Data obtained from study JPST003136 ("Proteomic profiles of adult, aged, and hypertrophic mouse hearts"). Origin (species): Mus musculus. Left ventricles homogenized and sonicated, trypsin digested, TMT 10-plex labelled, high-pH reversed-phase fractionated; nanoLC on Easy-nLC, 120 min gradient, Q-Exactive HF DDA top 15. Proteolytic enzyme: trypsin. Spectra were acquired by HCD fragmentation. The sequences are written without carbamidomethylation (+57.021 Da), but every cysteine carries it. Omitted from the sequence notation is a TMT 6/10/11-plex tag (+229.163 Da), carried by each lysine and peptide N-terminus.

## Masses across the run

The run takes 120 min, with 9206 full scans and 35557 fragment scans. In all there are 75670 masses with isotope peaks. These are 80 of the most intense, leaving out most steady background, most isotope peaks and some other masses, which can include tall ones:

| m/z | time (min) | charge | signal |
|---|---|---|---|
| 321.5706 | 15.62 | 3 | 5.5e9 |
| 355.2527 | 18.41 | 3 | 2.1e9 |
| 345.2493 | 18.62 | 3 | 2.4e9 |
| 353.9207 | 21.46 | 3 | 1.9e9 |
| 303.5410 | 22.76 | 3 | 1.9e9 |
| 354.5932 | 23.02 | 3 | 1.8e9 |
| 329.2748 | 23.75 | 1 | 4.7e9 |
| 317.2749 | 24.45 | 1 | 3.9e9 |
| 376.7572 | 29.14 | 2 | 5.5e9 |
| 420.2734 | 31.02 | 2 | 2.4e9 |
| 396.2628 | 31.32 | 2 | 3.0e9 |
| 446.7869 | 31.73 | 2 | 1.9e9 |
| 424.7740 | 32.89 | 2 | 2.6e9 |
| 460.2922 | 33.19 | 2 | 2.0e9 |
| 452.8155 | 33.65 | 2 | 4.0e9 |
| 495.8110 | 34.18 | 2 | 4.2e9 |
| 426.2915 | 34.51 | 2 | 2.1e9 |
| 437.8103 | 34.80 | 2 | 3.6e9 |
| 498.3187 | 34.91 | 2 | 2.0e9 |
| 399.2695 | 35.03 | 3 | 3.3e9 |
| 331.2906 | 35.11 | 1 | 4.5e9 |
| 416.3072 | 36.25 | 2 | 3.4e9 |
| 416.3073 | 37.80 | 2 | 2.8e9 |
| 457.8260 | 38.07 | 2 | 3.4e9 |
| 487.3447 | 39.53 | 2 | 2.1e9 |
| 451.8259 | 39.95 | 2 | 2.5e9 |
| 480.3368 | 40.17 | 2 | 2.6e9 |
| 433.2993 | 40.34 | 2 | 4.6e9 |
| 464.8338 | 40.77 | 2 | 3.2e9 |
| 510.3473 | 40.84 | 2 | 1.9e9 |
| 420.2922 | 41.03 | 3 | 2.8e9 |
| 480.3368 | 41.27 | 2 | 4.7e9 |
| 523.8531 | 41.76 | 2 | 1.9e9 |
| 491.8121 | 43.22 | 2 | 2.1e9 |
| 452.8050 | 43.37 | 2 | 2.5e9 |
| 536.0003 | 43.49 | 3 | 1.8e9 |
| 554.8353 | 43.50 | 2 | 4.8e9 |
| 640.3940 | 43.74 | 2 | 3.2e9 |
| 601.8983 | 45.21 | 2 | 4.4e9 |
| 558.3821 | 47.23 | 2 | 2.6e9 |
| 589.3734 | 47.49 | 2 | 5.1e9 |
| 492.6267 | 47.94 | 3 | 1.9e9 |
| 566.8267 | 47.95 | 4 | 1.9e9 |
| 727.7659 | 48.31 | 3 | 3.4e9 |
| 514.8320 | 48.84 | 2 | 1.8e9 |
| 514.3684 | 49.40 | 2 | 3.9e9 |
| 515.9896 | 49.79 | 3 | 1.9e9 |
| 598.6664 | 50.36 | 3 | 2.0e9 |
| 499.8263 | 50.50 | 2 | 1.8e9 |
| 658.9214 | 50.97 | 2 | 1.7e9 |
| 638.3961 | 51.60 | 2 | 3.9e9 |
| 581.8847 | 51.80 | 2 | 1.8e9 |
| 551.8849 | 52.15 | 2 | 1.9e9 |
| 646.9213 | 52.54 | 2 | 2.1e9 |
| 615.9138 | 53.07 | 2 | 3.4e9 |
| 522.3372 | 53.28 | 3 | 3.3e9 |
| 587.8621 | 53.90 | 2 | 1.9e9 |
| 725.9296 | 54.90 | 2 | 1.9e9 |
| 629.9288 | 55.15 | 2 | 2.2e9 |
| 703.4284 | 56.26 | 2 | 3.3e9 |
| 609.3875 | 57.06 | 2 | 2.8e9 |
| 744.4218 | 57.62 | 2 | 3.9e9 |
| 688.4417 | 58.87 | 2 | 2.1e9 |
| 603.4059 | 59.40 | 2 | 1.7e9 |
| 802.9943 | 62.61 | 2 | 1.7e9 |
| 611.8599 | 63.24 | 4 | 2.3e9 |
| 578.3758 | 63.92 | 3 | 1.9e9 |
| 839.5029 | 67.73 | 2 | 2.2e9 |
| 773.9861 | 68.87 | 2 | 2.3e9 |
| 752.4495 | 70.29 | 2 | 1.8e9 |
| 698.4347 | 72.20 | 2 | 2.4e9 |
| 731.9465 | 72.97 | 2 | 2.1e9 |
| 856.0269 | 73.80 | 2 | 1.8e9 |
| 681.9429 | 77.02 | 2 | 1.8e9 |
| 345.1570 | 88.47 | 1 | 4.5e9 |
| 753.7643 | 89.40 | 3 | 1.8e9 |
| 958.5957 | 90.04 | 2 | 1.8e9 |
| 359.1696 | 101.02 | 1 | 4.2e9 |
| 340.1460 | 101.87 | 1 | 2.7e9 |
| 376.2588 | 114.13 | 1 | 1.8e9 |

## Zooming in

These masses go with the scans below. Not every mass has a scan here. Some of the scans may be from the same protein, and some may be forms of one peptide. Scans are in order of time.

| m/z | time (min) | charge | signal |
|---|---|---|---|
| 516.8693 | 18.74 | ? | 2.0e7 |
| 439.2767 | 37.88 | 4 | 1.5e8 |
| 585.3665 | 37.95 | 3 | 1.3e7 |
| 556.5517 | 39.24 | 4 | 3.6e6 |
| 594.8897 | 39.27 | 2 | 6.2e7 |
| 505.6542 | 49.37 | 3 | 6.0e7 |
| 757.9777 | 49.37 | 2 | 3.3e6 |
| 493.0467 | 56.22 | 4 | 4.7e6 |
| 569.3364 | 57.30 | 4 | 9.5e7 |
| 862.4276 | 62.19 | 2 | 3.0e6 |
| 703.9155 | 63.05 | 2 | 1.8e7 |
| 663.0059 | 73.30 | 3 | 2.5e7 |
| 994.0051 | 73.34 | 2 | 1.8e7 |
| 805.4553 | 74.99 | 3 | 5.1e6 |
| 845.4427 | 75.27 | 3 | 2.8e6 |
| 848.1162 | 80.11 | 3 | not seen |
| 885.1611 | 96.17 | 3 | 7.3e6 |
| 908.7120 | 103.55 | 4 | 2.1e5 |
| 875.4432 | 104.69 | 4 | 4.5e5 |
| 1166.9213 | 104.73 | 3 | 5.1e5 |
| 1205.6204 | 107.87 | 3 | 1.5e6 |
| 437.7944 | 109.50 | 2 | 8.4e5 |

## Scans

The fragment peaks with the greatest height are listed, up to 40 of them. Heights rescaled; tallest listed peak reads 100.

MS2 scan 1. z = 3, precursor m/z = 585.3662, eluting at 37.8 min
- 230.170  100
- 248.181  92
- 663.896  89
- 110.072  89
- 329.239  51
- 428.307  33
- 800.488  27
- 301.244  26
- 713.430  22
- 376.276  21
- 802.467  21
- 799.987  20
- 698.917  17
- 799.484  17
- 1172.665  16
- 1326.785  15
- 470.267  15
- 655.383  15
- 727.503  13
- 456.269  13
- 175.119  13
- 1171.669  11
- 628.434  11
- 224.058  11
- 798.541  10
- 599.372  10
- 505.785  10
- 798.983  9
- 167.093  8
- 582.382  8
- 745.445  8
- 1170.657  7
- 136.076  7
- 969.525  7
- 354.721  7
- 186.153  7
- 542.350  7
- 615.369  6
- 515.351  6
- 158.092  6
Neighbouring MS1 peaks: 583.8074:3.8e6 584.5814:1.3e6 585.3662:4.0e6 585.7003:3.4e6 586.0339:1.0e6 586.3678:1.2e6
Assigned peaks: 376.276 -> y1 | 615.369 -> y9^2 | 1326.785 -> y10 | 663.896 -> y10^2 | 713.430 -> y11^2 | 329.239 -> b1 | 428.307 -> b2 | 582.382 -> b4 | 745.445 -> b5 | 802.467 -> b6 | 470.267 -> b7^2 | 505.785 -> b8^2 | 515.351 -> y2-NH3 | 628.434 -> y3-NH3 | 727.503 -> y4-NH3 | 798.541 -> y5-NH3 | 655.383 -> y10-NH3^2 | 301.244 -> a1 | 110.072 -> imm. H | 136.076 -> imm. Y | 230.170 -> whole tag
Interpretation: VVPGYGHAVLRK (99%)
Protein: Citrate synthase, mitochondrial (Cs, Q9CZU6)

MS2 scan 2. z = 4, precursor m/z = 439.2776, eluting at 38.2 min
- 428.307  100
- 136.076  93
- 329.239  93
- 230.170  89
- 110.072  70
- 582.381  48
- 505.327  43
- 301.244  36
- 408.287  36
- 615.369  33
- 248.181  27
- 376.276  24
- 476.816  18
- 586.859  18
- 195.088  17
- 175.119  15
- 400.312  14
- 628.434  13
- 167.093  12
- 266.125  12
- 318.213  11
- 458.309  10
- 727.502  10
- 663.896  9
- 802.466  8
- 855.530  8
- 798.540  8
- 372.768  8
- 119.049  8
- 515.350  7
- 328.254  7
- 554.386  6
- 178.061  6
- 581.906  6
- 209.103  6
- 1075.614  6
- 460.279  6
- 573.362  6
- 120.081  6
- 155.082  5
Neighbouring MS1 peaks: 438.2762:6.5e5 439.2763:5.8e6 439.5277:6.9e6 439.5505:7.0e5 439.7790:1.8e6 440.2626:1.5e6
Same neutral mass as scan 1, in a different charge state and at about the same time. Shared peaks include scan 1's b1, b2, b4, b6, y1, y9^2 and y10^2.
Assigned peaks: 376.276 -> y1 | 372.768 -> y4^2 | 408.287 -> y5^2 | 476.816 -> y6^2 | 318.213 -> y6^3 | 505.327 -> y7^2 | 586.859 -> y8^2 | 615.369 -> y9^2 | 663.896 -> y10^2 | 329.239 -> b1 | 428.307 -> b2 | 582.381 -> b4 | 802.466 -> b6 | 460.279 -> b11^3 | 515.350 -> y2-NH3 | 628.434 -> y3-NH3 | 727.502 -> y4-NH3 | 798.540 -> y5-NH3 | 301.244 -> a1 | 400.312 -> a2 | 554.386 -> a4 | 155.082 -> PG internal | 167.093 -> GH-CO internal | 195.088 -> GH internal | 209.103 -> HA internal | 266.125 -> GHA internal | 110.072 -> imm. H | 136.076 -> imm. Y | 230.170 -> whole tag
Interpretation: VVPGYGHAVLRK (99%)
Protein: Citrate synthase, mitochondrial (Cs, Q9CZU6)

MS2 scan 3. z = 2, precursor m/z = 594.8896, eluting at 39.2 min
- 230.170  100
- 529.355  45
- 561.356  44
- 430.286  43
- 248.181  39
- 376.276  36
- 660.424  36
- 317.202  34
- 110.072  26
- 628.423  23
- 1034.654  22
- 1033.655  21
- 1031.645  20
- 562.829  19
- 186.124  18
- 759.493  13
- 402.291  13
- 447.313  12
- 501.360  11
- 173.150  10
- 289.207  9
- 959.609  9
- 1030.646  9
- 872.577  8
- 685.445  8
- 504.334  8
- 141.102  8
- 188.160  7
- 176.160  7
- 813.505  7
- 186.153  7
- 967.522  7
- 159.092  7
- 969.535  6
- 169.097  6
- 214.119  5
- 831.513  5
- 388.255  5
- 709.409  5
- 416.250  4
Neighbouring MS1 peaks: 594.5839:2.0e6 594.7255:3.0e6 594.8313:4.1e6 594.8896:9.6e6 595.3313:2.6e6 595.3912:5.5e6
Assigned peaks: 376.276 -> y1 | 504.334 -> y2 | 561.356 -> y3 | 660.424 -> y4 | 759.493 -> y5 | 872.577 -> y6 | 317.202 -> b1 | 430.286 -> b2 | 529.355 -> b3 | 628.423 -> b4 | 685.445 -> b5 | 813.505 -> b6 | 289.207 -> a1 | 402.291 -> a2 | 501.360 -> a3 | 230.170 -> whole tag
Interpretation: SLVVGQK (99%)
Protein: Protein-glutamine gamma-glutamyltransferase 2 (Tgm2, P21981)

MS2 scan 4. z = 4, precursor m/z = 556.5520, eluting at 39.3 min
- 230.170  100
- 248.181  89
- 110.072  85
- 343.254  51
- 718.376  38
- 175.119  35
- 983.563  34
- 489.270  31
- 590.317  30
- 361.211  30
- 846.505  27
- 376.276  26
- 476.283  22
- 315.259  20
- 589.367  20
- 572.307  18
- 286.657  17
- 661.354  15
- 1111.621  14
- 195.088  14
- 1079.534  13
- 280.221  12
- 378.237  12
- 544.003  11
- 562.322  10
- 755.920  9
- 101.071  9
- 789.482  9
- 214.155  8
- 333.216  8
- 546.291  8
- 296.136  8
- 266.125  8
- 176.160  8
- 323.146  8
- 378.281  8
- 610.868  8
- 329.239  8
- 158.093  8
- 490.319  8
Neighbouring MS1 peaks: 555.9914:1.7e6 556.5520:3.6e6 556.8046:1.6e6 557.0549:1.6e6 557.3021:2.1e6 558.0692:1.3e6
Assigned peaks: 175.119 -> y1 | 476.283 -> y4 | 589.367 -> y5 | 789.482 -> y7 | 846.505 -> y8 | 983.563 -> y9 | 1111.621 -> y10 | 361.211 -> b1 | 489.270 -> b2 | 590.317 -> b3 | 661.354 -> b4 | 718.376 -> b5 | 158.093 -> y1-NH3 | 572.307 -> b3-H2O | 333.216 -> a1 | 562.322 -> a3 | 195.088 -> GH internal | 266.125 -> HQ internal | 296.136 -> TGH internal | 323.146 -> GHQ internal | 101.071 -> imm. Q | 110.072 -> imm. H | 230.170 -> whole tag
Interpretation: MQTAGVTGHQHGSILSTLR (99%)
Protein: Mitochondrial coenzyme A transporter SLC25A42 (Slc25a42, Q8R0Y8)

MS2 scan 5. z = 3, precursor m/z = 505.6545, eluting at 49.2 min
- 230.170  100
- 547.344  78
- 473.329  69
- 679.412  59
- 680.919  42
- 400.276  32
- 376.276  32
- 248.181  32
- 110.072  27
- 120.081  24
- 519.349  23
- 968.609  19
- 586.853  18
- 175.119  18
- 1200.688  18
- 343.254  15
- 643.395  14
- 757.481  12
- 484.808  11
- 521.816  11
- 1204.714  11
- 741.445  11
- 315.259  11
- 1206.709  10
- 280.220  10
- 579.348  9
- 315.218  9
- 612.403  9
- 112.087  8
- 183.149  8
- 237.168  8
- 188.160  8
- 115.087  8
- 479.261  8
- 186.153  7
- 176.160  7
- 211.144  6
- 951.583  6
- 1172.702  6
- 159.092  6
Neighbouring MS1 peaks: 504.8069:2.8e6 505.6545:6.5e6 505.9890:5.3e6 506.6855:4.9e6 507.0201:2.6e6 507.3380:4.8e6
Assigned peaks: 376.276 -> y1 | 473.329 -> y2 | 237.168 -> y2^2 | 315.218 -> y3^2 | 968.609 -> y6 | 484.808 -> y6^2 | 1172.702 -> y8 | 586.853 -> y8^2 | 343.254 -> b1 | 400.276 -> b2 | 547.344 -> b3 | 757.481 -> b5 | 521.816 -> b7^2 | 612.403 -> y3-NH3 | 741.445 -> y4-NH3 | 951.583 -> y6-NH3 | 315.259 -> a1 | 519.349 -> a3 | 183.149 -> PL-CO internal | 211.144 -> PL internal | 112.087 -> imm. R-NH3 | 120.081 -> imm. F | 230.170 -> whole tag
Interpretation: LGFPLERPK (99%)
Protein: Citrate synthase, mitochondrial (Cs, Q9CZU6)

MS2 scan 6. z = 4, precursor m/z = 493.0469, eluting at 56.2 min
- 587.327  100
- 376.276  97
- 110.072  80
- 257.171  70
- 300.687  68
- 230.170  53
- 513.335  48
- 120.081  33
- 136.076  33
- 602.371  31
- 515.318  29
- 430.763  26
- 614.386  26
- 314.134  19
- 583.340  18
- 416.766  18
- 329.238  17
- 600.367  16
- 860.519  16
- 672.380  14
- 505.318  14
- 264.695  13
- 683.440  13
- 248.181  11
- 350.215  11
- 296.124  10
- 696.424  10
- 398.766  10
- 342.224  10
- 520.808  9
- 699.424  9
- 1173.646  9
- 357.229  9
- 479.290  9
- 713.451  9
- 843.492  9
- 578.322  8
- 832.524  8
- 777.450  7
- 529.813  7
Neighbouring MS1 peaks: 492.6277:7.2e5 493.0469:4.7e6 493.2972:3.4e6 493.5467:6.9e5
Assigned peaks: 376.276 -> y1 | 513.335 -> y2 | 257.171 -> y2^2 | 683.440 -> y4 | 342.224 -> y4^2 | 398.766 -> y5^2 | 600.367 -> b3 | 300.687 -> b3^2 | 713.451 -> b4 | 357.229 -> b4^2 | 860.519 -> b5 | 430.763 -> b5^2 | 479.290 -> b6^2 | 529.813 -> b7^2 | 1173.646 -> b8 | 587.327 -> b8^2 | 672.380 -> b10^2 | 583.340 -> b3-NH3 | 696.424 -> b4-NH3 | 843.492 -> b5-NH3 | 520.808 -> b7-H2O^2 | 578.322 -> b8-H2O^2 | 832.524 -> a5 | 296.124 -> PTD-H2O internal | 314.134 -> PTD internal | 110.072 -> imm. H | 120.081 -> imm. F | 230.170 -> whole tag
Interpretation: RVDLFPTDIGLHK (99%)
Protein: Protein-glutamine gamma-glutamyltransferase 2 (Tgm2, P21981)

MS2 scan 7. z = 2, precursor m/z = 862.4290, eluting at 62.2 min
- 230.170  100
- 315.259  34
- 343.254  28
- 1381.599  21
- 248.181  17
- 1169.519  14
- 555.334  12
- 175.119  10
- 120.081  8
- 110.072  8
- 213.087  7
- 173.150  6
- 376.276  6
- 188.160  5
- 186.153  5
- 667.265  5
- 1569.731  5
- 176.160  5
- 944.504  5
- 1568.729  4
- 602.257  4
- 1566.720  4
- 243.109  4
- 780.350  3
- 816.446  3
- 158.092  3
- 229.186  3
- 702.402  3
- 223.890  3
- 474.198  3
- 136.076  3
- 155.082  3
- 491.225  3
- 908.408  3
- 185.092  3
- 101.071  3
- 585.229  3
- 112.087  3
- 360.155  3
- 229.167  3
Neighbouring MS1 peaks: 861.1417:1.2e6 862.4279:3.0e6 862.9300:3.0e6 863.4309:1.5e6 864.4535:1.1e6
Assigned peaks: 175.119 -> y1 | 667.265 -> y5 | 780.350 -> y6 | 908.408 -> y7 | 1169.519 -> y9 | 1381.599 -> y11 | 343.254 -> b1 | 555.334 -> b3 | 702.402 -> b4 | 816.446 -> b5 | 944.504 -> b6 | 158.092 -> y1-NH3 | 315.259 -> a1 | 185.092 -> PD-CO internal | 213.087 -> PD internal | 243.109 -> NQ internal | 360.155 -> PDF internal | 474.198 -> PDFN internal | 602.257 -> PDFNQ internal | 101.071 -> imm. Q | 112.087 -> imm. R-NH3 | 120.081 -> imm. F | 230.170 -> whole tag
Interpretation: LPDFNQICSNMR (99%)
Protein: Mitochondrial-processing peptidase subunit beta (Pmpcb, Q9CXT8)

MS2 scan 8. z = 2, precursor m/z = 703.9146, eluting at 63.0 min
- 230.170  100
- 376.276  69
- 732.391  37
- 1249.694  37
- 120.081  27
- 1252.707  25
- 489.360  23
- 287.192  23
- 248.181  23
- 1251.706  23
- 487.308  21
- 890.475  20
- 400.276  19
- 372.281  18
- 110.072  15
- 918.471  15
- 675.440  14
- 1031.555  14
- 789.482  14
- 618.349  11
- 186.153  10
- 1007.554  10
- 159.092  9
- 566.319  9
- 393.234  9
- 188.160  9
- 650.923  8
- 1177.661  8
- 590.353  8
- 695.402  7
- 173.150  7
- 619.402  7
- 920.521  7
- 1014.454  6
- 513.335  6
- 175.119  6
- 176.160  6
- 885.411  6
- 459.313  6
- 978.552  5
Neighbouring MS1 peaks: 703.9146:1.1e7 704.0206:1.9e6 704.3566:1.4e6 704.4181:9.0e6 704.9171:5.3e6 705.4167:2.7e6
Assigned peaks: 376.276 -> y1 | 489.360 -> y2 | 675.440 -> y3 | 789.482 -> y4 | 920.521 -> y5 | 1007.554 -> y6 | 287.192 -> b1 | 400.276 -> b2 | 487.308 -> b3 | 618.349 -> b4 | 732.391 -> b5 | 918.471 -> b6 | 1031.555 -> b7 | 372.281 -> a2 | 459.313 -> a3 | 590.353 -> a4 | 890.475 -> a6 | 695.402 -> prec-NH3^2 | 159.092 -> imm. W | 230.170 -> whole tag
Interpretation: GLSMNWLK (99%)
Protein: Mitochondrial coenzyme A transporter SLC25A42 (Slc25a42, Q8R0Y8)

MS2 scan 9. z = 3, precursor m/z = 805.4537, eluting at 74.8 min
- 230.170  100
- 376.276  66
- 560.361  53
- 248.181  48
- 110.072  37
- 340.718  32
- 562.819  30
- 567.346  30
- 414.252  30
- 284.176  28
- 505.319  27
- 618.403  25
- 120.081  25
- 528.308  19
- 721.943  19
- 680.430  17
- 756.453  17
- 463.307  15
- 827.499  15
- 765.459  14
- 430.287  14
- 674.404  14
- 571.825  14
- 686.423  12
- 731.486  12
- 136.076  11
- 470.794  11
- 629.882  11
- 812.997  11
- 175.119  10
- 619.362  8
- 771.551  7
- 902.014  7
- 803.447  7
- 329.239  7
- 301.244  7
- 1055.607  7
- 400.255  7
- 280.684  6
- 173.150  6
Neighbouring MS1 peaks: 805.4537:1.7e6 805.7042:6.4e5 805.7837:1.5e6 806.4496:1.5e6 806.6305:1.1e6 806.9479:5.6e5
Assigned peaks: 376.276 -> y1 | 463.307 -> y2 | 560.361 -> y3 | 280.684 -> y3^2 | 674.404 -> y4 | 803.447 -> y5 | 430.287 -> b2 | 567.346 -> b3 | 284.176 -> b3^2 | 680.430 -> b4 | 340.718 -> b4^2 | 827.499 -> b5 | 414.252 -> b5^2 | 470.794 -> b6^2 | 1055.607 -> b7 | 528.308 -> b7^2 | 571.825 -> b8^2 | 562.819 -> b8-H2O^2 | 619.362 -> b9-H2O^2 | 110.072 -> imm. H | 120.081 -> imm. F | 230.170 -> whole tag
Interpretation: SIHLFIDSLLNEENPSK (99%)
Protein: Lipoprotein lipase (Lpl, P11152)

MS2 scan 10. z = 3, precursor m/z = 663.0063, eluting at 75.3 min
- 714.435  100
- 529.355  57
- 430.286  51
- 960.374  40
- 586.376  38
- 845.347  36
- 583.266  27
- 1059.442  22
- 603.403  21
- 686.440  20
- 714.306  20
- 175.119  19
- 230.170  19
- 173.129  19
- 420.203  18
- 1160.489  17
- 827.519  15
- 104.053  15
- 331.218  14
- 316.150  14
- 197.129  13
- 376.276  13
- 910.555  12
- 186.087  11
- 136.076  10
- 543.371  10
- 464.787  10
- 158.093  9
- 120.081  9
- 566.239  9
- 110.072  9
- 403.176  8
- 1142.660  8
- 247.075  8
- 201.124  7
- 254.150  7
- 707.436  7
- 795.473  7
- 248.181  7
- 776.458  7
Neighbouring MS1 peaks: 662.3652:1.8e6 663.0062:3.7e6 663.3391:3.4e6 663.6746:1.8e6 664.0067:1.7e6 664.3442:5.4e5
Assigned peaks: 175.119 -> y1 | 420.203 -> y4 | 583.266 -> y5 | 714.306 -> y6 | 845.347 -> y7 | 960.374 -> y8 | 1059.442 -> y9 | 1160.489 -> y10 | 331.218 -> b1 | 430.286 -> b2 | 529.355 -> b3 | 586.376 -> b4 | 714.435 -> b5 | 827.519 -> b6 | 1142.660 -> b9 | 158.093 -> y1-NH3 | 403.176 -> y4-NH3 | 566.239 -> y5-NH3 | 910.555 -> b7-H2O | 686.440 -> a5 | 173.129 -> TV-CO internal | 186.087 -> GQ internal | 201.124 -> TV internal | 247.075 -> DM internal | 316.150 -> TVD internal | 104.053 -> imm. M | 136.076 -> imm. Y | 230.170 -> whole tag
Interpretation: TVVGQITVDMMYGGMR (99%)
Protein: Citrate synthase, mitochondrial (Cs, Q9CZU6)

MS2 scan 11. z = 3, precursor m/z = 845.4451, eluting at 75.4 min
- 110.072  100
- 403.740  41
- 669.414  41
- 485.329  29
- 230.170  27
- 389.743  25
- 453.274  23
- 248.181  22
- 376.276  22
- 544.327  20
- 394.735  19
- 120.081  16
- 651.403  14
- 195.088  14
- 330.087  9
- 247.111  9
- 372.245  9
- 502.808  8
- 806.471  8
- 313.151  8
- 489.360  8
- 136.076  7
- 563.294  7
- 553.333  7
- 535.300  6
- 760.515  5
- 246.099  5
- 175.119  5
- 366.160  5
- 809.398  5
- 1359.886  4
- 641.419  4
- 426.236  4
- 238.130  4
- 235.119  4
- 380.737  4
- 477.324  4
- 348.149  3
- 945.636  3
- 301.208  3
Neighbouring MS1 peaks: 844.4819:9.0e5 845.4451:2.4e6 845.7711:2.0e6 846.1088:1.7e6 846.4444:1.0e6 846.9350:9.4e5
Assigned peaks: 247.111 -> y2 | 809.398 -> y7 | 301.208 -> b1 | 372.245 -> b2 | 485.329 -> b3 | 669.414 -> b5 | 806.471 -> b6 | 403.740 -> b6^2 | 453.274 -> b7^2 | 502.808 -> b8^2 | 553.333 -> b9^2 | 366.160 -> y3-H2O | 651.403 -> b5-H2O | 394.735 -> b6-H2O^2 | 544.327 -> b9-H2O^2 | 641.419 -> a5 | 235.119 -> HP internal | 313.151 -> PTN internal | 426.236 -> PTNL internal | 563.294 -> PTNLH internal | 110.072 -> imm. H | 120.081 -> imm. F | 230.170 -> whole tag
Interpretation: AALPSHVVTMLDNFPTNLHPM (99%)
Protein: Citrate synthase, mitochondrial (Cs, Q9CZU6)

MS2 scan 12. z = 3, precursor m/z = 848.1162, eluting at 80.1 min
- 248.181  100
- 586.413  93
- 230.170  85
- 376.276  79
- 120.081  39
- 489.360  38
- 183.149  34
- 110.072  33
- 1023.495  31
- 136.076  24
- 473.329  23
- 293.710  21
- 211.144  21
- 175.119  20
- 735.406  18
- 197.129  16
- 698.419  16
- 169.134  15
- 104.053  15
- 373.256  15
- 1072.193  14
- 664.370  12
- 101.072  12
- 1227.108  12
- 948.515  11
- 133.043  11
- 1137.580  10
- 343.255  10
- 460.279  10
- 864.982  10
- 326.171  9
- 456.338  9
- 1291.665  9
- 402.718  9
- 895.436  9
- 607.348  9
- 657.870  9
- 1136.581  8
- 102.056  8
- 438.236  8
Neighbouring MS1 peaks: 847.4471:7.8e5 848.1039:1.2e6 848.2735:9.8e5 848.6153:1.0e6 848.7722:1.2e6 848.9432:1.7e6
Assigned peaks: 175.119 -> y1 | 373.256 -> y3 | 698.419 -> y6 | 948.515 -> y8 | 1291.665 -> y12 | 460.279 -> b2 | 607.348 -> b3 | 664.370 -> b4 | 735.406 -> b5 | 895.436 -> b6 | 1023.495 -> b8 | 1136.581 -> b9 | 326.171 -> PLD internal | 101.072 -> imm. Q | 104.053 -> imm. M | 120.081 -> imm. F | 133.043 -> imm. C(cam) | 136.076 -> imm. Y | 230.170 -> whole tag | 1137.580 -> b9 13C
Interpretation: MVFGACAGLIGQSASYPLDVVR at M+2 (99%)
Protein: Mitochondrial coenzyme A transporter SLC25A42 (Slc25a42, Q8R0Y8)

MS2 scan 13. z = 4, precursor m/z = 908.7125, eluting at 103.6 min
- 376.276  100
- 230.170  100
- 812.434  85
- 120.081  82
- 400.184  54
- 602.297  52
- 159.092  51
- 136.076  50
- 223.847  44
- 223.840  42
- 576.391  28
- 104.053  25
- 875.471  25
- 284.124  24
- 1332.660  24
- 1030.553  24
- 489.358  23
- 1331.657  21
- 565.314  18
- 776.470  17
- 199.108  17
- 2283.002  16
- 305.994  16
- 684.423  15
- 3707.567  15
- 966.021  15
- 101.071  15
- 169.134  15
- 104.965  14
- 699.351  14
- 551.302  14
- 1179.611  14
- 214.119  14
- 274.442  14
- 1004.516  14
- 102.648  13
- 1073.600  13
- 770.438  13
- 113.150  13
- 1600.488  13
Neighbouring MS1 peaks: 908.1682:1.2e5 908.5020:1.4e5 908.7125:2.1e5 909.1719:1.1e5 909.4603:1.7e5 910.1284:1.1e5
Assigned peaks: 875.471 -> y7 | 1004.516 -> y8 | 1331.657 -> y11 | 602.297 -> b4 | 699.351 -> b5 | 812.434 -> b6 | 284.124 -> PEG internal | 101.071 -> imm. Q | 104.053 -> imm. M | 120.081 -> imm. F | 159.092 -> imm. W | 230.170 -> whole tag | 1332.660 -> y11 13C
Interpretation: GGEEPLPEGLFWLLVTGQM[Oxidation]PTEEQVSWLSR at M+1 (45%) / GGEEPLPEGLFWLLVTGQ[Deamidated]M[Oxidation]PTEEQVSWLSR (10%)
Protein: Citrate synthase, mitochondrial (Cs, Q9CZU6), if the peptide is right

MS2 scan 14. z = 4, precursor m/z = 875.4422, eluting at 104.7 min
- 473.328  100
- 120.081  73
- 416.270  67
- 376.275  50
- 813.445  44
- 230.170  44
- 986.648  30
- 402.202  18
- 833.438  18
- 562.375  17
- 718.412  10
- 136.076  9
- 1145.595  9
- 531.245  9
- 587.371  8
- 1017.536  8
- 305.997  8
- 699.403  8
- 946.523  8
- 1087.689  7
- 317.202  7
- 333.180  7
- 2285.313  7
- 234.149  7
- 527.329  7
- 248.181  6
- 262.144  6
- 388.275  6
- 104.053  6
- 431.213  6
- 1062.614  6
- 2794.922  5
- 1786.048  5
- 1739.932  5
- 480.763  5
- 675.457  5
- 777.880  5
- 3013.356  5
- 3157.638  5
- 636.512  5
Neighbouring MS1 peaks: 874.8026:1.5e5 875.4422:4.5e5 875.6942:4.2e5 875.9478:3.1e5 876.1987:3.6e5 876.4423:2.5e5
Assigned peaks: 376.275 -> y1 | 473.328 -> y2 | 587.371 -> y3 | 718.412 -> y4 | 833.438 -> y5 | 946.523 -> y6 | 317.202 -> b1 | 416.270 -> b2 | 699.403 -> b4 | 813.445 -> b5 | 1017.536 -> b7 | 1145.595 -> b8 | 388.275 -> a2 | 104.053 -> imm. M | 120.081 -> imm. F | 230.170 -> whole tag
Interpretation: SVPWNFGQFEDGILDTCLMLLDMNPK (90%)
Protein: Protein-glutamine gamma-glutamyltransferase 2 (Tgm2, P21981)

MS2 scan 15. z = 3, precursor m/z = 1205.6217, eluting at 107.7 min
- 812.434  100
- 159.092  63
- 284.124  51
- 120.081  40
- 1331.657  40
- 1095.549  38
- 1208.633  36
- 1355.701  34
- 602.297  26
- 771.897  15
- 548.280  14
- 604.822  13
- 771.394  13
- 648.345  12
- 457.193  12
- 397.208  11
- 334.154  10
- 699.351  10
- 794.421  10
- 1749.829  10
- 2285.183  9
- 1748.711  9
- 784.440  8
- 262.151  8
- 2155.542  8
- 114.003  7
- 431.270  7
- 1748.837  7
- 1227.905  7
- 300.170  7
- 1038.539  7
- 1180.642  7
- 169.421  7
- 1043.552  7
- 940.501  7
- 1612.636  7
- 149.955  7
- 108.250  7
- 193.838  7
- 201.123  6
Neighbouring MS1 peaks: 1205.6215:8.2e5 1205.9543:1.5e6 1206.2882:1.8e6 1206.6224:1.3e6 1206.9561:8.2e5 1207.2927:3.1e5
Assigned peaks: 262.151 -> y2 | 648.345 -> y5 | 1331.657 -> y11 | 1748.837 -> y15 | 602.297 -> b4 | 699.351 -> b5 | 812.434 -> b6 | 1095.549 -> b9 | 1208.633 -> b10 | 1355.701 -> b11 | 794.421 -> b6-H2O | 784.440 -> a6 | 1180.642 -> a10 | 201.123 -> VT internal | 284.124 -> PEG internal | 300.170 -> WL internal | 334.154 -> FW internal | 397.208 -> LPEG internal | 457.193 -> PTEE internal | 120.081 -> imm. F | 159.092 -> imm. W | 1749.829 -> y15 13C
Interpretation: GGEEPLPEGLFWLLVTGQMPTEEQVSWLSR (90%)
Protein: Citrate synthase, mitochondrial (Cs, Q9CZU6)

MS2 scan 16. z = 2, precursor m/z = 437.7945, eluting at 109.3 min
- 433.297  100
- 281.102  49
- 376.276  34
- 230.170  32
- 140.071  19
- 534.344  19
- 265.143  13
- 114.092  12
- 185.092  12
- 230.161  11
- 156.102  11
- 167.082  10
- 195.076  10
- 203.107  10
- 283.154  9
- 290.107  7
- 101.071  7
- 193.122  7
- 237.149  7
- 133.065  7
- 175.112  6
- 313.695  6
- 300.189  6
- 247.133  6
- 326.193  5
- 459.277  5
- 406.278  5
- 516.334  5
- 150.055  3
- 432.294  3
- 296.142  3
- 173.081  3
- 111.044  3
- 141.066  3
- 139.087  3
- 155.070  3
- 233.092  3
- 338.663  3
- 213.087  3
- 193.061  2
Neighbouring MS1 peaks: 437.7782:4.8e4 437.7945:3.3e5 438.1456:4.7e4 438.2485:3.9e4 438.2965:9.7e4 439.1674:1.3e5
Assigned peaks: nothing assigned
Interpretation: no confident match

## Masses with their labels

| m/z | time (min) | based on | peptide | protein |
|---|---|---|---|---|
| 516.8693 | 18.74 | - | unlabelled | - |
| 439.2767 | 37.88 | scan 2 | VVPGYGHAVLRK | Cs |
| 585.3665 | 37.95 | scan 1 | VVPGYGHAVLRK | Cs |
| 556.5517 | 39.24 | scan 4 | MQTAGVTGHQHGSILSTLR | Slc25a42 |
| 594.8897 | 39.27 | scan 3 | SLVVGQK | Tgm2 |
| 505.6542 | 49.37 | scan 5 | LGFPLERPK | Cs |
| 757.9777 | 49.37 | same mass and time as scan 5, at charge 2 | LGFPLERPK | Cs |
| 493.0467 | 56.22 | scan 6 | RVDLFPTDIGLHK | Tgm2 |
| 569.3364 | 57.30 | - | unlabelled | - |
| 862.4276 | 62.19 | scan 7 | LPDFNQICSNMR | Pmpcb |
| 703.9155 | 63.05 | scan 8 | GLSMNWLK | Slc25a42 |
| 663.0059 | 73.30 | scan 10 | TVVGQITVDMMYGGMR | Cs |
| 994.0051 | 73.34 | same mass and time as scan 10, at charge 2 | TVVGQITVDMMYGGMR | Cs |
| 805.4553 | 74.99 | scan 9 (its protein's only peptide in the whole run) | SIHLFIDSLLNEENPSK | Lpl (rests on one peptide) |
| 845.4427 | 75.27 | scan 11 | AALPSHVVTMLDNFPTNLHPM | Cs |
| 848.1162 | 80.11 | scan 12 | MVFGACAGLIGQSASYPLDVVR at M+2 | Slc25a42 |
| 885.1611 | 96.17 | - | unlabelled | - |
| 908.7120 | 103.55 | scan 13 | GGEEPLPEGLFWLLVTGQM[Oxidation]PTEEQVSWLSR at M+1 (only a guess) | Cs, if the peptide is right |
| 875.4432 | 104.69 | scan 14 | SVPWNFGQFEDGILDTCLMLLDMNPK | Tgm2 |
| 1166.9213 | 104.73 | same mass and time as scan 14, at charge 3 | SVPWNFGQFEDGILDTCLMLLDMNPK | Tgm2 |
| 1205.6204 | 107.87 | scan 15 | GGEEPLPEGLFWLLVTGQMPTEEQVSWLSR | Cs |
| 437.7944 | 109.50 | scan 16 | unlabelled | - |

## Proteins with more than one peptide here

- Scans 1, 2, 5, 10, 11 and 15: 5 peptides of Citrate synthase, mitochondrial (Cs, Q9CZU6). These scans cover residues 58-73, 110-139, 145-165, 341-352 and 442-450 of its 464 residues. Scan 13 may belong here too.
- Scans 3, 6 and 14: 3 peptides of Protein-glutamine gamma-glutamyltransferase 2 (Tgm2, P21981). These scans cover residues 177-202, 419-425 and 650-662 of its 686 residues.
- Scans 4, 8 and 12: 3 peptides of Mitochondrial coenzyme A transporter SLC25A42 (Slc25a42, Q8R0Y8). These scans cover residues 230-251, 254-272 and 287-294 of its 318 residues.